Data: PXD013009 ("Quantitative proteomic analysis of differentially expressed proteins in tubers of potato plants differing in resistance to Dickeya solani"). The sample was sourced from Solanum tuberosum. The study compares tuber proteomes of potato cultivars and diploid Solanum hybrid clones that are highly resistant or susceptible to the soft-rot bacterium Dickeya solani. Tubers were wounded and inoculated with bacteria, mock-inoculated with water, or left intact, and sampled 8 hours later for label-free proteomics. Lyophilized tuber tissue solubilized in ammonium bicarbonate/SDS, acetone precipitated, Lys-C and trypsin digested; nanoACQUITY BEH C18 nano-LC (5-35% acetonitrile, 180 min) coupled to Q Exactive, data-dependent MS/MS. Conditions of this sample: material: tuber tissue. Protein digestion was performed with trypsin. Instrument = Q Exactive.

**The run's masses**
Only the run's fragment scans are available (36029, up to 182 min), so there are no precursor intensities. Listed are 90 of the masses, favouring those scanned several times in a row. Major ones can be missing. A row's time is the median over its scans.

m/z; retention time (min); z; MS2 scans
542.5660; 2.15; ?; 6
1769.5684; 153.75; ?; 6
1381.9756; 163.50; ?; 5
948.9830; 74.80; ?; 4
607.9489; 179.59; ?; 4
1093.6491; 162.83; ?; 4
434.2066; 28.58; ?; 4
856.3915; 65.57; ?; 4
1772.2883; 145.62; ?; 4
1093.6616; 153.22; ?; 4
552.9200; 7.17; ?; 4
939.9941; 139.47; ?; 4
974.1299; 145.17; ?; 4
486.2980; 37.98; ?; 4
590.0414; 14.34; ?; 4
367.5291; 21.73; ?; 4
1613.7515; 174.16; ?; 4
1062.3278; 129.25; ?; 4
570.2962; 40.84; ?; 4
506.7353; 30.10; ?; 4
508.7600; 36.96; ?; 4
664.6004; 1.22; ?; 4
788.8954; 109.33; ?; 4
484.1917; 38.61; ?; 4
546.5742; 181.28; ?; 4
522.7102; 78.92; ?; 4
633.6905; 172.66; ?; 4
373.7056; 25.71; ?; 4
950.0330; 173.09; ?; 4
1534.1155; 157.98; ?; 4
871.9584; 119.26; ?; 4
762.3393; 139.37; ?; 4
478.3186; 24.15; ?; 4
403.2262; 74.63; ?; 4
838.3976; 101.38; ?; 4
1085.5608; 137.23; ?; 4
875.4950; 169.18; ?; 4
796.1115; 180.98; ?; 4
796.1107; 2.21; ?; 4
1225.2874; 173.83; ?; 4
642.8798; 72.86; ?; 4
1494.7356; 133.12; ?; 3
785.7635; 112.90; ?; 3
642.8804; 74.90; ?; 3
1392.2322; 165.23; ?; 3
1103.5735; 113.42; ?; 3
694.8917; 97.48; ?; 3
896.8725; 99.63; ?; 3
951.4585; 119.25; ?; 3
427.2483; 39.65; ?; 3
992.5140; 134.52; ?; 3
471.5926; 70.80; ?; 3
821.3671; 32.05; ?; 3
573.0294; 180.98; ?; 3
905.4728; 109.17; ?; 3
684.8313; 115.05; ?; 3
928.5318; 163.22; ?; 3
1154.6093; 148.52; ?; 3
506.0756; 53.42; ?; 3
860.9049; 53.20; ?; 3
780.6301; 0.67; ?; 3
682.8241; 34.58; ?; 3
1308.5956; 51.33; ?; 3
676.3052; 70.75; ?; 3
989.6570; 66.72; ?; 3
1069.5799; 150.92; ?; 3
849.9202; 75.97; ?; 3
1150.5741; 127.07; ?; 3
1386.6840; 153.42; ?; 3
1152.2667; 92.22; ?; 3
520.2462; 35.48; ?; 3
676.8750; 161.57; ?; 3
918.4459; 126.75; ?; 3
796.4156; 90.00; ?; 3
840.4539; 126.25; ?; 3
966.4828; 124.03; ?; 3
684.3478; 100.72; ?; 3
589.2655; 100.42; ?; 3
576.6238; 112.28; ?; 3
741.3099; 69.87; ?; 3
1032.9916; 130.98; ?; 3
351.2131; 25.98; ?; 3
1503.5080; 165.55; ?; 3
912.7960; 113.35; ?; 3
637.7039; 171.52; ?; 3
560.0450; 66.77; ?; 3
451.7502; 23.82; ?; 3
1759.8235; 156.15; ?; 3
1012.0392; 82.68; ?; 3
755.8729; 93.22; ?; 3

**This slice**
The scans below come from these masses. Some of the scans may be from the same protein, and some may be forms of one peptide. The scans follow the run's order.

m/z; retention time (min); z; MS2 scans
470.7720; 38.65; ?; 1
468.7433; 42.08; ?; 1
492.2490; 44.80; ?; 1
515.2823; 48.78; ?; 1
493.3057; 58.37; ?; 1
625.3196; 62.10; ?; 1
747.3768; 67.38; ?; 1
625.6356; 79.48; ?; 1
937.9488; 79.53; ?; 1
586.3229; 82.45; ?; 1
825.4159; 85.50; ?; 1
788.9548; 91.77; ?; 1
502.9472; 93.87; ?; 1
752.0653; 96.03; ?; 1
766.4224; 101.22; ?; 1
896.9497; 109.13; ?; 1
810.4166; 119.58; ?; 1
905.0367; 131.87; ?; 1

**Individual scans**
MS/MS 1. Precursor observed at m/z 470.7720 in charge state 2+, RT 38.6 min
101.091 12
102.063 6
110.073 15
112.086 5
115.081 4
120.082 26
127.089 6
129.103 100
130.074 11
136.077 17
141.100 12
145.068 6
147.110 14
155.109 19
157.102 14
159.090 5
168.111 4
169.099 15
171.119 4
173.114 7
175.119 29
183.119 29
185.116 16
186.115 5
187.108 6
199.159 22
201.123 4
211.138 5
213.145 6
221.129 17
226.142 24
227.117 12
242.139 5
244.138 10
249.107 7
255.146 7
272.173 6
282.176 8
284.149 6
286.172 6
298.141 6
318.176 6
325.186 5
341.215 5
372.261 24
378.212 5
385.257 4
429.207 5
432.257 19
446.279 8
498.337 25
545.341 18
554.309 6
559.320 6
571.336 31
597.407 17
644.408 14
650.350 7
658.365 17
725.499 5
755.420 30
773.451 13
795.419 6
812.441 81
Peak assignments:
  175.119 y1 +R
  571.336 y4 +PWL
  286.172 y4++
  658.365 y5 +S
  755.420 y6 +P
  378.212 y6++
  812.441 y7 +G
  554.309 y4-NH3
  795.419 y7-NH3
  168.111 b2-H2O
  169.099 b2-NH3
  112.086 immonium R-NH3
  159.090 immonium W
Top candidate: KGPSPWLR
Chance of being right: 99%
From: phosphoribosylformylglycinamidine synthase (KY290_014443, A0ABQ7VSC7)

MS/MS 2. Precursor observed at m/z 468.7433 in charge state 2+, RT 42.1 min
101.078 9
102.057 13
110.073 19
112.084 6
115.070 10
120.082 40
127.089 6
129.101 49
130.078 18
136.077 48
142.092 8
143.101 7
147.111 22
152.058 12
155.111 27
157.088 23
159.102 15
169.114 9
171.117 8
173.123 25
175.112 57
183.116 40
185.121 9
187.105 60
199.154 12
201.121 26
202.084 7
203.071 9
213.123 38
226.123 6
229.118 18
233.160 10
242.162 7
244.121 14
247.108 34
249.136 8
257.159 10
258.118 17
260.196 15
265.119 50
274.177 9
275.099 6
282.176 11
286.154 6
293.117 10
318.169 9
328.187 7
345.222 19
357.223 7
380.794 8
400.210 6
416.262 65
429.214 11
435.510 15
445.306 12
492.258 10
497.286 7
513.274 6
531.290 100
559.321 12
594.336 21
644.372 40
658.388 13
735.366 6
Peak assignments:
  345.222 y3 +AVR
  416.262 y4 +A
  531.290 y5 +D
  644.372 y6 +I
  293.117 b2 +EY
  257.159 y2-NH3
  513.274 y5-H2O
  275.099 b2-H2O
  265.119 a2
  136.077 immonium Y
Top candidate: EYIDAAVR
Chance of being right: 70%
Other possibilities: something unlisted (30%)
From: KH type-2 domain-containing protein (Q2VCJ9), if the peptide is right

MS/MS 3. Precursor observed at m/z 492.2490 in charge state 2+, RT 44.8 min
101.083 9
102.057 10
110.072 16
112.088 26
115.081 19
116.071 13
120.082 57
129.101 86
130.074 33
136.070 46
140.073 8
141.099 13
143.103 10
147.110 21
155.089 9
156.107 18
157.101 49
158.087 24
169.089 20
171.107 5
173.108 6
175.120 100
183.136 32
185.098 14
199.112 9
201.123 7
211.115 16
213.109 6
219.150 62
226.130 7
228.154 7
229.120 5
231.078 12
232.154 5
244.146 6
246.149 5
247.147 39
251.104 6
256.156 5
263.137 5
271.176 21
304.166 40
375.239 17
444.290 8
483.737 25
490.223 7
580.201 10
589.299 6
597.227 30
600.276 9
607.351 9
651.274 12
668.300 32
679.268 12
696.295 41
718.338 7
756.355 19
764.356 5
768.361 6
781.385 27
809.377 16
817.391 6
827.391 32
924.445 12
Peak assignments:
  175.120 y1 +R
  444.290 y4 +GVL
  607.351 y5 +Y
  756.355 y6 +C(+45.99)
  827.391 y7 +A
  597.227 b5
  696.295 b6 +V
  809.377 b7 +L
  271.176 y2-NH3
  211.115 b2-NH3
  580.201 b5-NH3
  679.268 b6-NH3
  668.300 a6
  781.385 a7
  483.737 precursor-NH3++
  112.088 immonium R-NH3
Top candidate: RAC(+45.99)YGVLR
Chance of being right: 99%
From: KH type-2 domain-containing protein (Q2VCJ9)

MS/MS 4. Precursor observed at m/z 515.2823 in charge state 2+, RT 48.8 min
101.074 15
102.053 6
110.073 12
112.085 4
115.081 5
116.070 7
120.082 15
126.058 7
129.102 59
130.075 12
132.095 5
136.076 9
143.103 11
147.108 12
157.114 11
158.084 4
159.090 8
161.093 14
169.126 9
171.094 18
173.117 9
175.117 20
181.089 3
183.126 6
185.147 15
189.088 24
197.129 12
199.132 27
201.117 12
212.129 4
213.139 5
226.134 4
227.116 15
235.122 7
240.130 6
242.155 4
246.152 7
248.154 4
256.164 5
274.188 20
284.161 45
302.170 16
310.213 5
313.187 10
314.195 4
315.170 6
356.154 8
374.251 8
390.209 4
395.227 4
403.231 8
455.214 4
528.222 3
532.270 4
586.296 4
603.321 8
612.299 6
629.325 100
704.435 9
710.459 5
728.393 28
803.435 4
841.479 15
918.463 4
Peak assignments:
  175.117 y1 +R
  274.188 y2 +V
  403.231 y3 +E
  532.270 y4 +E
  629.325 y5 +P
  315.170 y5++
  728.393 y6 +V
  841.479 y7 +I
  189.088 b2 +TS
  302.170 b3 +I
  612.299 y5-NH3
  284.161 b3-H2O
  161.093 a2
  197.129 int(VP)
  310.213 int(IVP)
  455.214 int(VPEE)
Top candidate: TSIVPEEVR
Chance of being right: 99%
From: phosphoribosylformylglycinamidine synthase (KY290_014443, A0ABQ7VSC7)
Likely co-fragmented peptide: ESPEWDSLNDARK, 3+, precursor 516.24. Ions: y3 374.251, y5 603.321, y7 803.435, y8 918.463

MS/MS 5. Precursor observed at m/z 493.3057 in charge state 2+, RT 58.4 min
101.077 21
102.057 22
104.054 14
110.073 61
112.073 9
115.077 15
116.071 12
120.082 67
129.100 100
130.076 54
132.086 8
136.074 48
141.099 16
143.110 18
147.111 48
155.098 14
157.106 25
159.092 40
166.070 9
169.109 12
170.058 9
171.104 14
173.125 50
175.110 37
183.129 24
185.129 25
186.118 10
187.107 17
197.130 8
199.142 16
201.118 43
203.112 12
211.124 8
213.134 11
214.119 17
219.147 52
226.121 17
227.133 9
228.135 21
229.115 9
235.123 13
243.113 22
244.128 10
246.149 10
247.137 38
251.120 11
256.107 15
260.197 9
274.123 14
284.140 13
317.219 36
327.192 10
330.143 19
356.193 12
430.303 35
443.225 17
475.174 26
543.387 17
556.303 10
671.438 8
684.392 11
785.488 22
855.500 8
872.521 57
Peak assignments:
  147.111 y1 +K
  260.197 y2 +L
  317.219 y3 +G
  430.303 y4 +I
  543.387 y5 +I
  671.438 y6 +Q
  785.488 y7 +N
  872.521 y8 +S
  443.225 b4
  855.500 y8-NH3
  330.143 int(SNQ)
  356.193 int(NQI)
Top candidate: ISNQIIGLK
Chance of being right: 99%
From: phosphoribosylformylglycinamidine synthase (KY290_014443, A0ABQ7VSC7)

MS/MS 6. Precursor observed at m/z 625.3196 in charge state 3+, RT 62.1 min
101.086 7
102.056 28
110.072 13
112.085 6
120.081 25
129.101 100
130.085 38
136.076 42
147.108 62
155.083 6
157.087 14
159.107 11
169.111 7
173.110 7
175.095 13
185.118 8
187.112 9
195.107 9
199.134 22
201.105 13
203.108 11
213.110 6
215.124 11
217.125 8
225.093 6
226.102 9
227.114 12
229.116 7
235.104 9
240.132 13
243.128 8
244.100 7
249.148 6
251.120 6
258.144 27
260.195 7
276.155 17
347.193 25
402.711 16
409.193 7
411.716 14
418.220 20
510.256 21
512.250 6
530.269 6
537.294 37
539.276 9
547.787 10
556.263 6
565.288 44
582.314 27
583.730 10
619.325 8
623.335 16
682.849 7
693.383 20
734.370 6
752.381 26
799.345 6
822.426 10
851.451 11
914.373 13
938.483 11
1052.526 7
Peak assignments:
  276.155 y2 +EK
  347.193 y3 +A
  510.256 y4 +Y
  623.335 y5 +L
  752.381 y6 +E
  851.451 y7 +V
  938.483 y8 +S
  1052.526 y9 +N
  418.220 b3 +RFN
  565.288 b4 +F
  693.383 b5 +K
  822.426 b6 +E
  411.716 b6++
  512.250 b8++ +NS
  682.849 b11++ +VEL
  129.101 y1-H2O
  130.085 y1-NH3
  258.144 y2-H2O
  734.370 y6-H2O
  402.711 b6-H2O++
  537.294 a4
  229.116 int(VE)
  102.056 immonium E
  112.085 immonium R-NH3
  120.081 immonium F
  136.076 immonium Y
Top candidate: RFNFKENSVELYAEK
Chance of being right: 99%
From: KH type-2 domain-containing protein (Q2VCJ9)

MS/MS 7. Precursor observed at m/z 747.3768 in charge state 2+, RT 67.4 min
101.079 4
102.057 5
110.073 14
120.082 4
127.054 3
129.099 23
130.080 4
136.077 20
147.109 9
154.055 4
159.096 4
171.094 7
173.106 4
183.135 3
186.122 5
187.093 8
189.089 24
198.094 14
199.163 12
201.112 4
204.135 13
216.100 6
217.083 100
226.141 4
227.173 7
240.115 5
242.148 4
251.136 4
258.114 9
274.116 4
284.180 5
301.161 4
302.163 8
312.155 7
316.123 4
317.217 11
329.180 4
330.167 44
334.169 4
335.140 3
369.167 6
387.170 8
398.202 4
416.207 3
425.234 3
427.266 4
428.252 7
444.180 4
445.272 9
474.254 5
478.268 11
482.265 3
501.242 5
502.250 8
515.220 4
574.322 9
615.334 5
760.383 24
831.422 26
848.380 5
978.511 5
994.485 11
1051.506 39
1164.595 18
Peak assignments:
  204.135 y2 +GK
  317.217 y3 +L
  445.272 y4 +Q
  574.322 y5 +E
  760.383 y7 +GE
  831.422 y8 +A
  994.485 y9 +Y
  1051.506 y10 +G
  1164.595 y11 +L
  217.083 b2 +SE
  330.167 b3 +I
  186.122 y2-H2O
  427.266 y4-H2O
  428.252 y4-NH3
  312.155 b3-H2O
  425.234 b4-H2O
  482.265 b5-H2O
  189.089 a2
  136.077 immonium Y
Top candidate: SEILGYAGEEQLGK
Chance of being right: 99%
From: Malate dehydrogenase (KY290_012411, A0ABQ7W5D3)

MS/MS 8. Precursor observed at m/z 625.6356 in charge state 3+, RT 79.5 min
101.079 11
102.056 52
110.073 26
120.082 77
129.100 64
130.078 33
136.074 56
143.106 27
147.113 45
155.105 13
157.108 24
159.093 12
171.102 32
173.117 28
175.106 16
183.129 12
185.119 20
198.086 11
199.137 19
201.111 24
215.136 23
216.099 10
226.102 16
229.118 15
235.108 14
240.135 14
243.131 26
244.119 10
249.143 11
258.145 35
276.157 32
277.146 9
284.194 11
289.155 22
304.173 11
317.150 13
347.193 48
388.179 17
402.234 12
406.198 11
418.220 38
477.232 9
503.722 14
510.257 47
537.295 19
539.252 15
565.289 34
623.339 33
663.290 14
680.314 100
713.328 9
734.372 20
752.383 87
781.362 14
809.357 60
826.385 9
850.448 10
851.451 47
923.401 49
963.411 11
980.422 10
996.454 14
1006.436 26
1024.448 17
Peak assignments:
  147.113 y1 +K
  276.157 y2 +E
  347.193 y3 +A
  510.257 y4 +Y
  623.339 y5 +L
  752.383 y6 +E
  851.451 y7 +V
  418.220 b3 +RFN
  565.289 b4 +F
  680.314 b5 +D
  809.357 b6 +E
  923.401 b7 +N
  1024.448 b8 +T
  258.145 y2-H2O
  734.372 y6-H2O
  663.290 b5-NH3
  1006.436 b8-H2O
  503.722 b8-H2O++
  537.295 a4
  781.362 a6
  996.454 a8
  198.086 int(NT-H2O)
  216.099 int(NT)
  229.118 int(VE)
  235.108 int(YA)
  406.198 int(ELY)
  477.232 int(ELYA)
  102.056 immonium E
  120.082 immonium F
  136.074 immonium Y
Top candidate: RFNFDENTVELYAEK
Chance of being right: 99%
From: a variant or close relative of KH type-2 domain-containing protein (Q2VCJ9)

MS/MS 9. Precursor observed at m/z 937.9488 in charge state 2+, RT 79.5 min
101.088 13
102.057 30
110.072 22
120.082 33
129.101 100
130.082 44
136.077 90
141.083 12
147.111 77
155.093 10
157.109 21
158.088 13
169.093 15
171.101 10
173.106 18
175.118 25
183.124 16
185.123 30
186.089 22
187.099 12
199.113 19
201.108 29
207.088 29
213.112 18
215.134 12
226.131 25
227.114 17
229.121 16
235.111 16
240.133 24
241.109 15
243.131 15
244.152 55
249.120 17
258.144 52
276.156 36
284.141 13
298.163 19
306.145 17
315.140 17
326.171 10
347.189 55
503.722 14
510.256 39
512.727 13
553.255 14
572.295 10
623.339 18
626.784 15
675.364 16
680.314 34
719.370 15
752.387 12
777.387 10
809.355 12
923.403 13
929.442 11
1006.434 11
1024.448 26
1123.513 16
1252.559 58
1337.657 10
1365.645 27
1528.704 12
The same neutral mass as scan 8, at another charge and at about the same time. Shared peaks include scan 8's b7, b8, y1, y2, y3, y4, y5 and y6.
Peak assignments:
  147.111 y1 +K
  276.156 y2 +E
  347.189 y3 +A
  510.256 y4 +Y
  623.339 y5 +L
  752.387 y6 +E
  680.314 b5
  809.355 b6 +E
  923.403 b7 +N
  1024.448 b8 +T
  512.727 b8++
  1123.513 b9 +V
  1252.559 b10 +E
  626.784 b10++
  1365.645 b11 +L
  1528.704 b12 +Y
  129.101 y1-H2O
  258.144 y2-H2O
  1006.434 b8-H2O
  503.722 b8-H2O++
  553.255 b9-H2O++
  929.442 precursor-NH3++
  102.057 immonium E
  120.082 immonium F
  136.077 immonium Y
Top candidate: RFNFDENTVELYAEK
Chance of being right: 99%
From: a variant or close relative of KH type-2 domain-containing protein (Q2VCJ9)

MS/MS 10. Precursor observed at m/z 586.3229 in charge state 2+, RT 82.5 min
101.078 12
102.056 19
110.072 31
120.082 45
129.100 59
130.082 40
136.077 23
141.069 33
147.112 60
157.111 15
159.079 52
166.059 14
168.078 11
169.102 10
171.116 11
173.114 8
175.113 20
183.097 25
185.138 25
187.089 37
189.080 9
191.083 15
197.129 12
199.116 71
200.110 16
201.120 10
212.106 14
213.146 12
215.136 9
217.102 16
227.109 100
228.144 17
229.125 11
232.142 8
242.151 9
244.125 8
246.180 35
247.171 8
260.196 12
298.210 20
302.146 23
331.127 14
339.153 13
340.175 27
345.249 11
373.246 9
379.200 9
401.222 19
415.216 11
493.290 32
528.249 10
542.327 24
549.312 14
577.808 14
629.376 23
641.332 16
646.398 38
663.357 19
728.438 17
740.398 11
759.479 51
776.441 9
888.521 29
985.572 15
Peak assignments:
  147.112 y1 +K
  246.180 y2 +V
  345.249 y3 +V
  646.398 y6 +GML
  759.479 y7 +I
  888.521 y8 +E
  985.572 y9 +P
  493.290 y9++
  577.808 precursor-NH3++
  401.222 int(GMLV)
  528.249 int(PEIGM)
  641.332 int(PEIGML)
  102.056 immonium E
Top candidate: GEPEIGMLVVK
Chance of being right: 99%
From: phosphoribosylformylglycinamidine synthase (KY290_014443, A0ABQ7VSC7)

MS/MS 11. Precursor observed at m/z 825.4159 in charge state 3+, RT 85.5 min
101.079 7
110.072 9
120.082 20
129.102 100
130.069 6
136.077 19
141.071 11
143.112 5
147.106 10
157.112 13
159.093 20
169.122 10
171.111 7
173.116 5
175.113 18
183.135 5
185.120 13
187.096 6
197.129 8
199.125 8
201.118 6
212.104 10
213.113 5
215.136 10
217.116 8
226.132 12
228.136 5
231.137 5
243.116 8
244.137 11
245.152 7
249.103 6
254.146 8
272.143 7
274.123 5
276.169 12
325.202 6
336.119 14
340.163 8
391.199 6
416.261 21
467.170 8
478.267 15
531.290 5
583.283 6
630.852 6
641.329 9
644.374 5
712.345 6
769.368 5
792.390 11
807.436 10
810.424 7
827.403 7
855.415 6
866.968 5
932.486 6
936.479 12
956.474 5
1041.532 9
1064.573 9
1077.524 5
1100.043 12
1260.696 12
Peak assignments:
  173.116 y3++ +AVR
  416.261 y4 +A
  531.290 y5 +D
  644.374 y6 +I
  807.436 y7 +Y
  936.479 y8 +E
  1064.573 y9 +K
  1260.696 y11 +PV
  630.852 y11++
  810.424 y15++
  866.968 y16++ +I
  932.486 y17++ +M
  1100.043 y20++ +DGY
  276.169 b2 +FK
  391.199 b3 +D
  855.415 b7
  187.096 b3-H2O++
  336.119 int(DGY)
  120.082 immonium F
  136.077 immonium Y
Top candidate: FKDGYMISSGQPVKEYIDAAVR
Chance of being right: 99%
From: KH type-2 domain-containing protein (Q2VCJ9)

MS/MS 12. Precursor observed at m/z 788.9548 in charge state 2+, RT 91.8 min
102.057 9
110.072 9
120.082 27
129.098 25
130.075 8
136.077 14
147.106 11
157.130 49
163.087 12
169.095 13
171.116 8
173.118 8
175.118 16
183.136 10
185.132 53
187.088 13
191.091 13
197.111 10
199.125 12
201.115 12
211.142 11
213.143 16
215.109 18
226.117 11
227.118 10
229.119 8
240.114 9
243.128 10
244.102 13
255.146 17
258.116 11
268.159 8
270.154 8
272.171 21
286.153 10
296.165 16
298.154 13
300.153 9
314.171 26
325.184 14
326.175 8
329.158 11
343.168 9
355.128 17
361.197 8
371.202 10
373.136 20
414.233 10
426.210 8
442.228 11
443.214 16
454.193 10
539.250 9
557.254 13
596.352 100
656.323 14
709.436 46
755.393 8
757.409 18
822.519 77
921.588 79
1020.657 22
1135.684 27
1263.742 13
Peak assignments:
  175.118 y1 +R
  272.171 y2 +P
  596.352 y6
  709.436 y7 +I
  822.519 y8 +I
  921.588 y9 +V
  1020.657 y10 +V
  1135.684 y11 +D
  1263.742 y13 +GA
  314.171 b3 +ALE
  442.228 b5 +GA
  557.254 b6 +D
  656.323 b7 +V
  755.393 b8 +V
  255.146 y2-NH3
  539.250 b6-H2O
  414.233 a5
  211.142 int(IP)
  226.117 int(PAG)
  300.153 int(LEG)
  373.136 int(EGAD)
Top candidate: ALEGADVVIIPAGVPR
Chance of being right: 99%
From: Malate dehydrogenase (KY290_012411, A0ABQ7W5D3)

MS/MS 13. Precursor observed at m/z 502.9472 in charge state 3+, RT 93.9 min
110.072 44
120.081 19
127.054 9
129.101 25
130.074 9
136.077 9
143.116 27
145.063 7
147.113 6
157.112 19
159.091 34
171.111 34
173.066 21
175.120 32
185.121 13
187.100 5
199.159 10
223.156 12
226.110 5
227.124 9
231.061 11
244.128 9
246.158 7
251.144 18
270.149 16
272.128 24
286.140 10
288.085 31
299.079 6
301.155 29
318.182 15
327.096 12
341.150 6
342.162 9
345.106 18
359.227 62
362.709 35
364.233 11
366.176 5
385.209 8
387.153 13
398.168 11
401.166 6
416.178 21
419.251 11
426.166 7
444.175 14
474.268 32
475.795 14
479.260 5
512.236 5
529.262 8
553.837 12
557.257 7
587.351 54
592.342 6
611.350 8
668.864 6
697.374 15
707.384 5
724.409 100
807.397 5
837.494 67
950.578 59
Peak assignments:
  175.120 y1 +R
  246.158 y2 +A
  474.268 y4 +DL
  587.351 y5 +I
  724.409 y6 +H
  362.709 y6++
  837.494 y7 +L
  419.251 y7++
  950.578 y8 +L
  475.795 y8++
  553.837 y10++ +GV
  611.350 y11++ +D
  668.864 y12++ +D
  697.374 y13++ +G
  171.111 b2 +LG
  286.140 b3 +D
  401.166 b4 +D
  557.257 b6 +GV
  707.384 y6-NH3
  143.116 a2
  529.262 a6
  231.061 int(DD)
  288.085 int(GDD)
  345.106 int(GDDG)
  364.233 int(LLH)
  366.176 int(HID)
  385.209 int(DGVL)
  387.153 int(DDGV)
  479.260 int(LHID)
  110.072 immonium H
Top candidate: LGDDGVLLHIDLAR
Chance of being right: 99%
From: phosphoribosylformylglycinamidine synthase (KY290_014443, A0ABQ7VSC7)

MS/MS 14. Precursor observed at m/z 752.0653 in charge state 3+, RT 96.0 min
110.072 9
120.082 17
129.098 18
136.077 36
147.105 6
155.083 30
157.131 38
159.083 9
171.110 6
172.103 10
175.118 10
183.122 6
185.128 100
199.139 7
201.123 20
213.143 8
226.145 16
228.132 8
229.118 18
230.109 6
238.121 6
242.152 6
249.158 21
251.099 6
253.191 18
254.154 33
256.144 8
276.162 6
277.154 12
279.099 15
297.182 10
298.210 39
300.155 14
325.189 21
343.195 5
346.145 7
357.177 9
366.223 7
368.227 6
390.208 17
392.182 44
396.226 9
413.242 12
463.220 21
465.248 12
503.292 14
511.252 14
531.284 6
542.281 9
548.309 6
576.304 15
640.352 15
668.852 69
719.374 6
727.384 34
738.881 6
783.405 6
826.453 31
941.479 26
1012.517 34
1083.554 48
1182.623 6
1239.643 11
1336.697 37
Peak assignments:
  175.118 y1 +R
  390.208 y3 +NT
  503.292 y4 +I
  640.352 y5 +H
  727.384 y6 +S
  826.453 y7 +V
  941.479 y8 +D
  1012.517 y9 +A
  1083.554 y10 +A
  542.281 y10++
  1182.623 y11 +V
  1239.643 y12 +G
  1336.697 y13 +P
  668.852 y13++
  719.374 y14++ +T
  783.405 y16++ +AG
  185.128 b2 +LA
  298.210 b3 +L
  576.304 b5 +YD
  738.881 y15-H2O++
  157.131 a2
  548.309 a5
  155.083 int(PG)
  201.123 int(DI-CO)
  228.132 int(IN)
  229.118 int(DI)
  249.158 int(LY-CO)
  277.154 int(LY)
  279.099 int(YD)
  300.155 int(DIA)
  325.189 int(PGVA)
  343.195 int(IAGT)
  357.177 int(DIAG)
  392.182 int(LYD)
  396.226 int(PGVAA)
  463.220 int(ALYD)
  511.252 int(PGVAAD)
  110.072 immonium H
  136.077 immonium Y
Top candidate: LALYDIAGTPGVAADVSHINTR
Chance of being right: 99%
From: Malate dehydrogenase (KY290_012411, A0ABQ7W5D3)

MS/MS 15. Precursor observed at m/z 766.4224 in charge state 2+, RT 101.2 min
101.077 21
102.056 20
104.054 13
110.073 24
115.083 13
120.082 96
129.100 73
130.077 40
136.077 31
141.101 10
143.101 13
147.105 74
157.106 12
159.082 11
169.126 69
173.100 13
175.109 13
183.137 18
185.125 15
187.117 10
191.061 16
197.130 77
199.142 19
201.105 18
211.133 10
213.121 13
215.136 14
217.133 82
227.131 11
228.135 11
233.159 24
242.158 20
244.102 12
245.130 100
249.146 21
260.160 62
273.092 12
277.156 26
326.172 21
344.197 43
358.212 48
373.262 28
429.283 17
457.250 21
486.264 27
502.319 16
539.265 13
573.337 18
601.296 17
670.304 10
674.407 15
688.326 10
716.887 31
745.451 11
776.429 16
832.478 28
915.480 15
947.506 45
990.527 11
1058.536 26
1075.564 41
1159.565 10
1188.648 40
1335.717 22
Peak assignments:
  502.319 y4
  674.407 y6 +TA
  745.451 y7 +A
  832.478 y8 +S
  947.506 y9 +D
  1075.564 y10 +Q
  1188.648 y11 +L
  1335.717 y12 +F
  716.887 y13++ +P
  197.130 b2 +VP
  344.197 b3 +F
  1159.565 b11
  1058.536 y10-NH3
  358.212 int(PFL)
  601.296 int(PFLQD)
  688.326 int(PFLQDS)
  102.056 immonium E
  120.082 immonium F
Top candidate: VPFLQDSATAELLK
Chance of being right: 99%
From: phosphoribosylformylglycinamidine synthase (KY290_014443, A0ABQ7VSC7)

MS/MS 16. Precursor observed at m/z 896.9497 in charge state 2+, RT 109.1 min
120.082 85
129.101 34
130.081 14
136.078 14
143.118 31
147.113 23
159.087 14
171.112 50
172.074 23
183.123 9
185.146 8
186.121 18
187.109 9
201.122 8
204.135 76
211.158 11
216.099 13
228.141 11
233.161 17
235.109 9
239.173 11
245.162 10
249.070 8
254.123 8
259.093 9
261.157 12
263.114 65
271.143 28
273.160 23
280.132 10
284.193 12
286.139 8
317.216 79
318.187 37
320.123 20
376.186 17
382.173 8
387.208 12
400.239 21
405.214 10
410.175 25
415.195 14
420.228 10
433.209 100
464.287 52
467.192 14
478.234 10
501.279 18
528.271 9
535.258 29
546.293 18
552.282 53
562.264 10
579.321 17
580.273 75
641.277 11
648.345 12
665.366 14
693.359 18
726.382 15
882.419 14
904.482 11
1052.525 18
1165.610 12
Peak assignments:
  147.113 y1 +K
  641.277 y5
  882.419 y8 +GAL
  1052.525 y10 +GL
  1165.610 y11 +L
  172.074 b2 +NG
  271.143 b3 +V
  129.101 y1-H2O
  382.173 b4-H2O
  136.078 immonium Y
Top candidate: NGVEEVLGLGALSDYEK
Chance of being right: 90%
From: Malate dehydrogenase (KY290_012411, A0ABQ7W5D3)

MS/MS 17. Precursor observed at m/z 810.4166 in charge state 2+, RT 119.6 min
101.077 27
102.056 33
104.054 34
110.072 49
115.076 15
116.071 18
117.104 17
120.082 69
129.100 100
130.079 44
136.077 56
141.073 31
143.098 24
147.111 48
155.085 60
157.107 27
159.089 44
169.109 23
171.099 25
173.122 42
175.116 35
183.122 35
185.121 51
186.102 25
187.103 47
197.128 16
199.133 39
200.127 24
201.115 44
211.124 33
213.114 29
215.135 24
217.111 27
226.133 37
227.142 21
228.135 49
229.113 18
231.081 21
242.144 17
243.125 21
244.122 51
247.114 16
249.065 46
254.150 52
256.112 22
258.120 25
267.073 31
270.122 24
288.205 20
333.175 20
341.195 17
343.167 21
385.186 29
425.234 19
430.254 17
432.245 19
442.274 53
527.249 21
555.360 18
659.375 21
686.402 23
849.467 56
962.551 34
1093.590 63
Peak assignments:
  175.116 y1 +R
  442.274 y4 +PLG
  555.360 y5 +L
  686.402 y6 +M
  849.467 y7 +Y
  425.234 y7++
  962.551 y8 +I
  1093.590 y9 +M
  527.249 b6
  157.107 y1-H2O
  104.054 immonium M
  136.077 immonium Y
Top candidate: GTDPGVMIYMLPLGR
Chance of being right: 99%
From: Uncharacterized protein (KY290_012001, A0ABQ7W287)

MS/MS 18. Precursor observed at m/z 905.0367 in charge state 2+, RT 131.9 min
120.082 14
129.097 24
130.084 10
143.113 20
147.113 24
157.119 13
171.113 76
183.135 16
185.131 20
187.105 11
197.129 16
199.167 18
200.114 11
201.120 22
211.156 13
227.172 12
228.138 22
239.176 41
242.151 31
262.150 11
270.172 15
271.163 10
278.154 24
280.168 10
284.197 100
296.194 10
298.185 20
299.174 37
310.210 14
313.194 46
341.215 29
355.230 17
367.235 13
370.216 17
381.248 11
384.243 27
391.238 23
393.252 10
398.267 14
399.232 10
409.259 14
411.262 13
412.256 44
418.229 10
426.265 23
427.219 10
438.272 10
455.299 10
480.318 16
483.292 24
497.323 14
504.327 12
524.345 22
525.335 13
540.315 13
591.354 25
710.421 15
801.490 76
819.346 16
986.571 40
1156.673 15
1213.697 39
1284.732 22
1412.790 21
Peak assignments:
  147.113 y1 +K
  278.154 y2 +M
  391.238 y3 +L
  504.327 y4 +L
  591.354 y5 +S
  801.490 y7 +PL
  986.571 y9 +GQ
  1156.673 y11 +GI
  1213.697 y12 +G
  1284.732 y13 +A
  1412.790 y15 +GA
  171.113 b2 +VA
  284.197 b3 +I
  525.335 b6 +LGA
  710.421 b9 +AGG
  130.084 y1-NH3
  242.151 int(LGA)
  299.174 int(IGQ)
  411.262 int(PLSL)
  524.345 int(PLSLL)
Top candidate: VAILGAAGGIGQPLSLLMK
Chance of being right: 99%
From: Malate dehydrogenase (KY290_012411, A0ABQ7W5D3)

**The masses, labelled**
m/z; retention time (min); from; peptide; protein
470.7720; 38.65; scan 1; KGPSPWLR; phosphoribosylformylglycinamidine synthase (A0ABQ7VSC7)
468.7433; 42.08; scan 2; EYIDAAVR (uncertain); KH type-2 domain-containing protein (Q2VCJ9), if the peptide is right
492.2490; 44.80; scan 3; RAC(+45.99)YGVLR; KH type-2 domain-containing protein (Q2VCJ9)
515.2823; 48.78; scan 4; TSIVPEEVR; phosphoribosylformylglycinamidine synthase (A0ABQ7VSC7)
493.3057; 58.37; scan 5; ISNQIIGLK; phosphoribosylformylglycinamidine synthase (A0ABQ7VSC7)
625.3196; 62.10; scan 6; RFNFKENSVELYAEK; KH type-2 domain-containing protein (Q2VCJ9)
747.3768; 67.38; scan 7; SEILGYAGEEQLGK; Malate dehydrogenase (A0ABQ7W5D3)
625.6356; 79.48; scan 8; RFNFDENTVELYAEK; a variant or close relative of KH type-2 domain-containing protein (Q2VCJ9)
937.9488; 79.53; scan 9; RFNFDENTVELYAEK; a variant or close relative of KH type-2 domain-containing protein (Q2VCJ9)
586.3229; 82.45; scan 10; GEPEIGMLVVK; phosphoribosylformylglycinamidine synthase (A0ABQ7VSC7)
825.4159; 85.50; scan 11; FKDGYMISSGQPVKEYIDAAVR; KH type-2 domain-containing protein (Q2VCJ9)
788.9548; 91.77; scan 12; ALEGADVVIIPAGVPR; Malate dehydrogenase (A0ABQ7W5D3)
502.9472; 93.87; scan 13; LGDDGVLLHIDLAR; phosphoribosylformylglycinamidine synthase (A0ABQ7VSC7)
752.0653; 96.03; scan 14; LALYDIAGTPGVAADVSHINTR; Malate dehydrogenase (A0ABQ7W5D3)
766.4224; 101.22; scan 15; VPFLQDSATAELLK; phosphoribosylformylglycinamidine synthase (A0ABQ7VSC7)
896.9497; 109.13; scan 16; NGVEEVLGLGALSDYEK; Malate dehydrogenase (A0ABQ7W5D3)
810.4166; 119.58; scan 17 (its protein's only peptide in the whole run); GTDPGVMIYMLPLGR; Uncharacterized protein (A0ABQ7W287) (rests on one peptide)
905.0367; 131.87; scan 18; VAILGAAGGIGQPLSLLMK; Malate dehydrogenase (A0ABQ7W5D3)

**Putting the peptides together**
- Scans 1, 4, 5, 10, 13 and 15: 6 peptides of phosphoribosylformylglycinamidine synthase (KY290_014443, A0ABQ7VSC7). These scans cover residues 95-108, 114-122, 250-258, 528-538, 926-939 and 1393-1400 of its 1410 residues.
- Scans 3, 6, 8, 9 and 11: 4 peptides of KH type-2 domain-containing protein (Q2VCJ9) or of its close relatives. Scan 2 may belong here too.
- Scans 7, 12, 14, 16 and 18: 5 peptides of Malate dehydrogenase (KY290_012411, A0ABQ7W5D3). These scans cover residues 32-50, 58-109 and 302-318 of its 341 residues.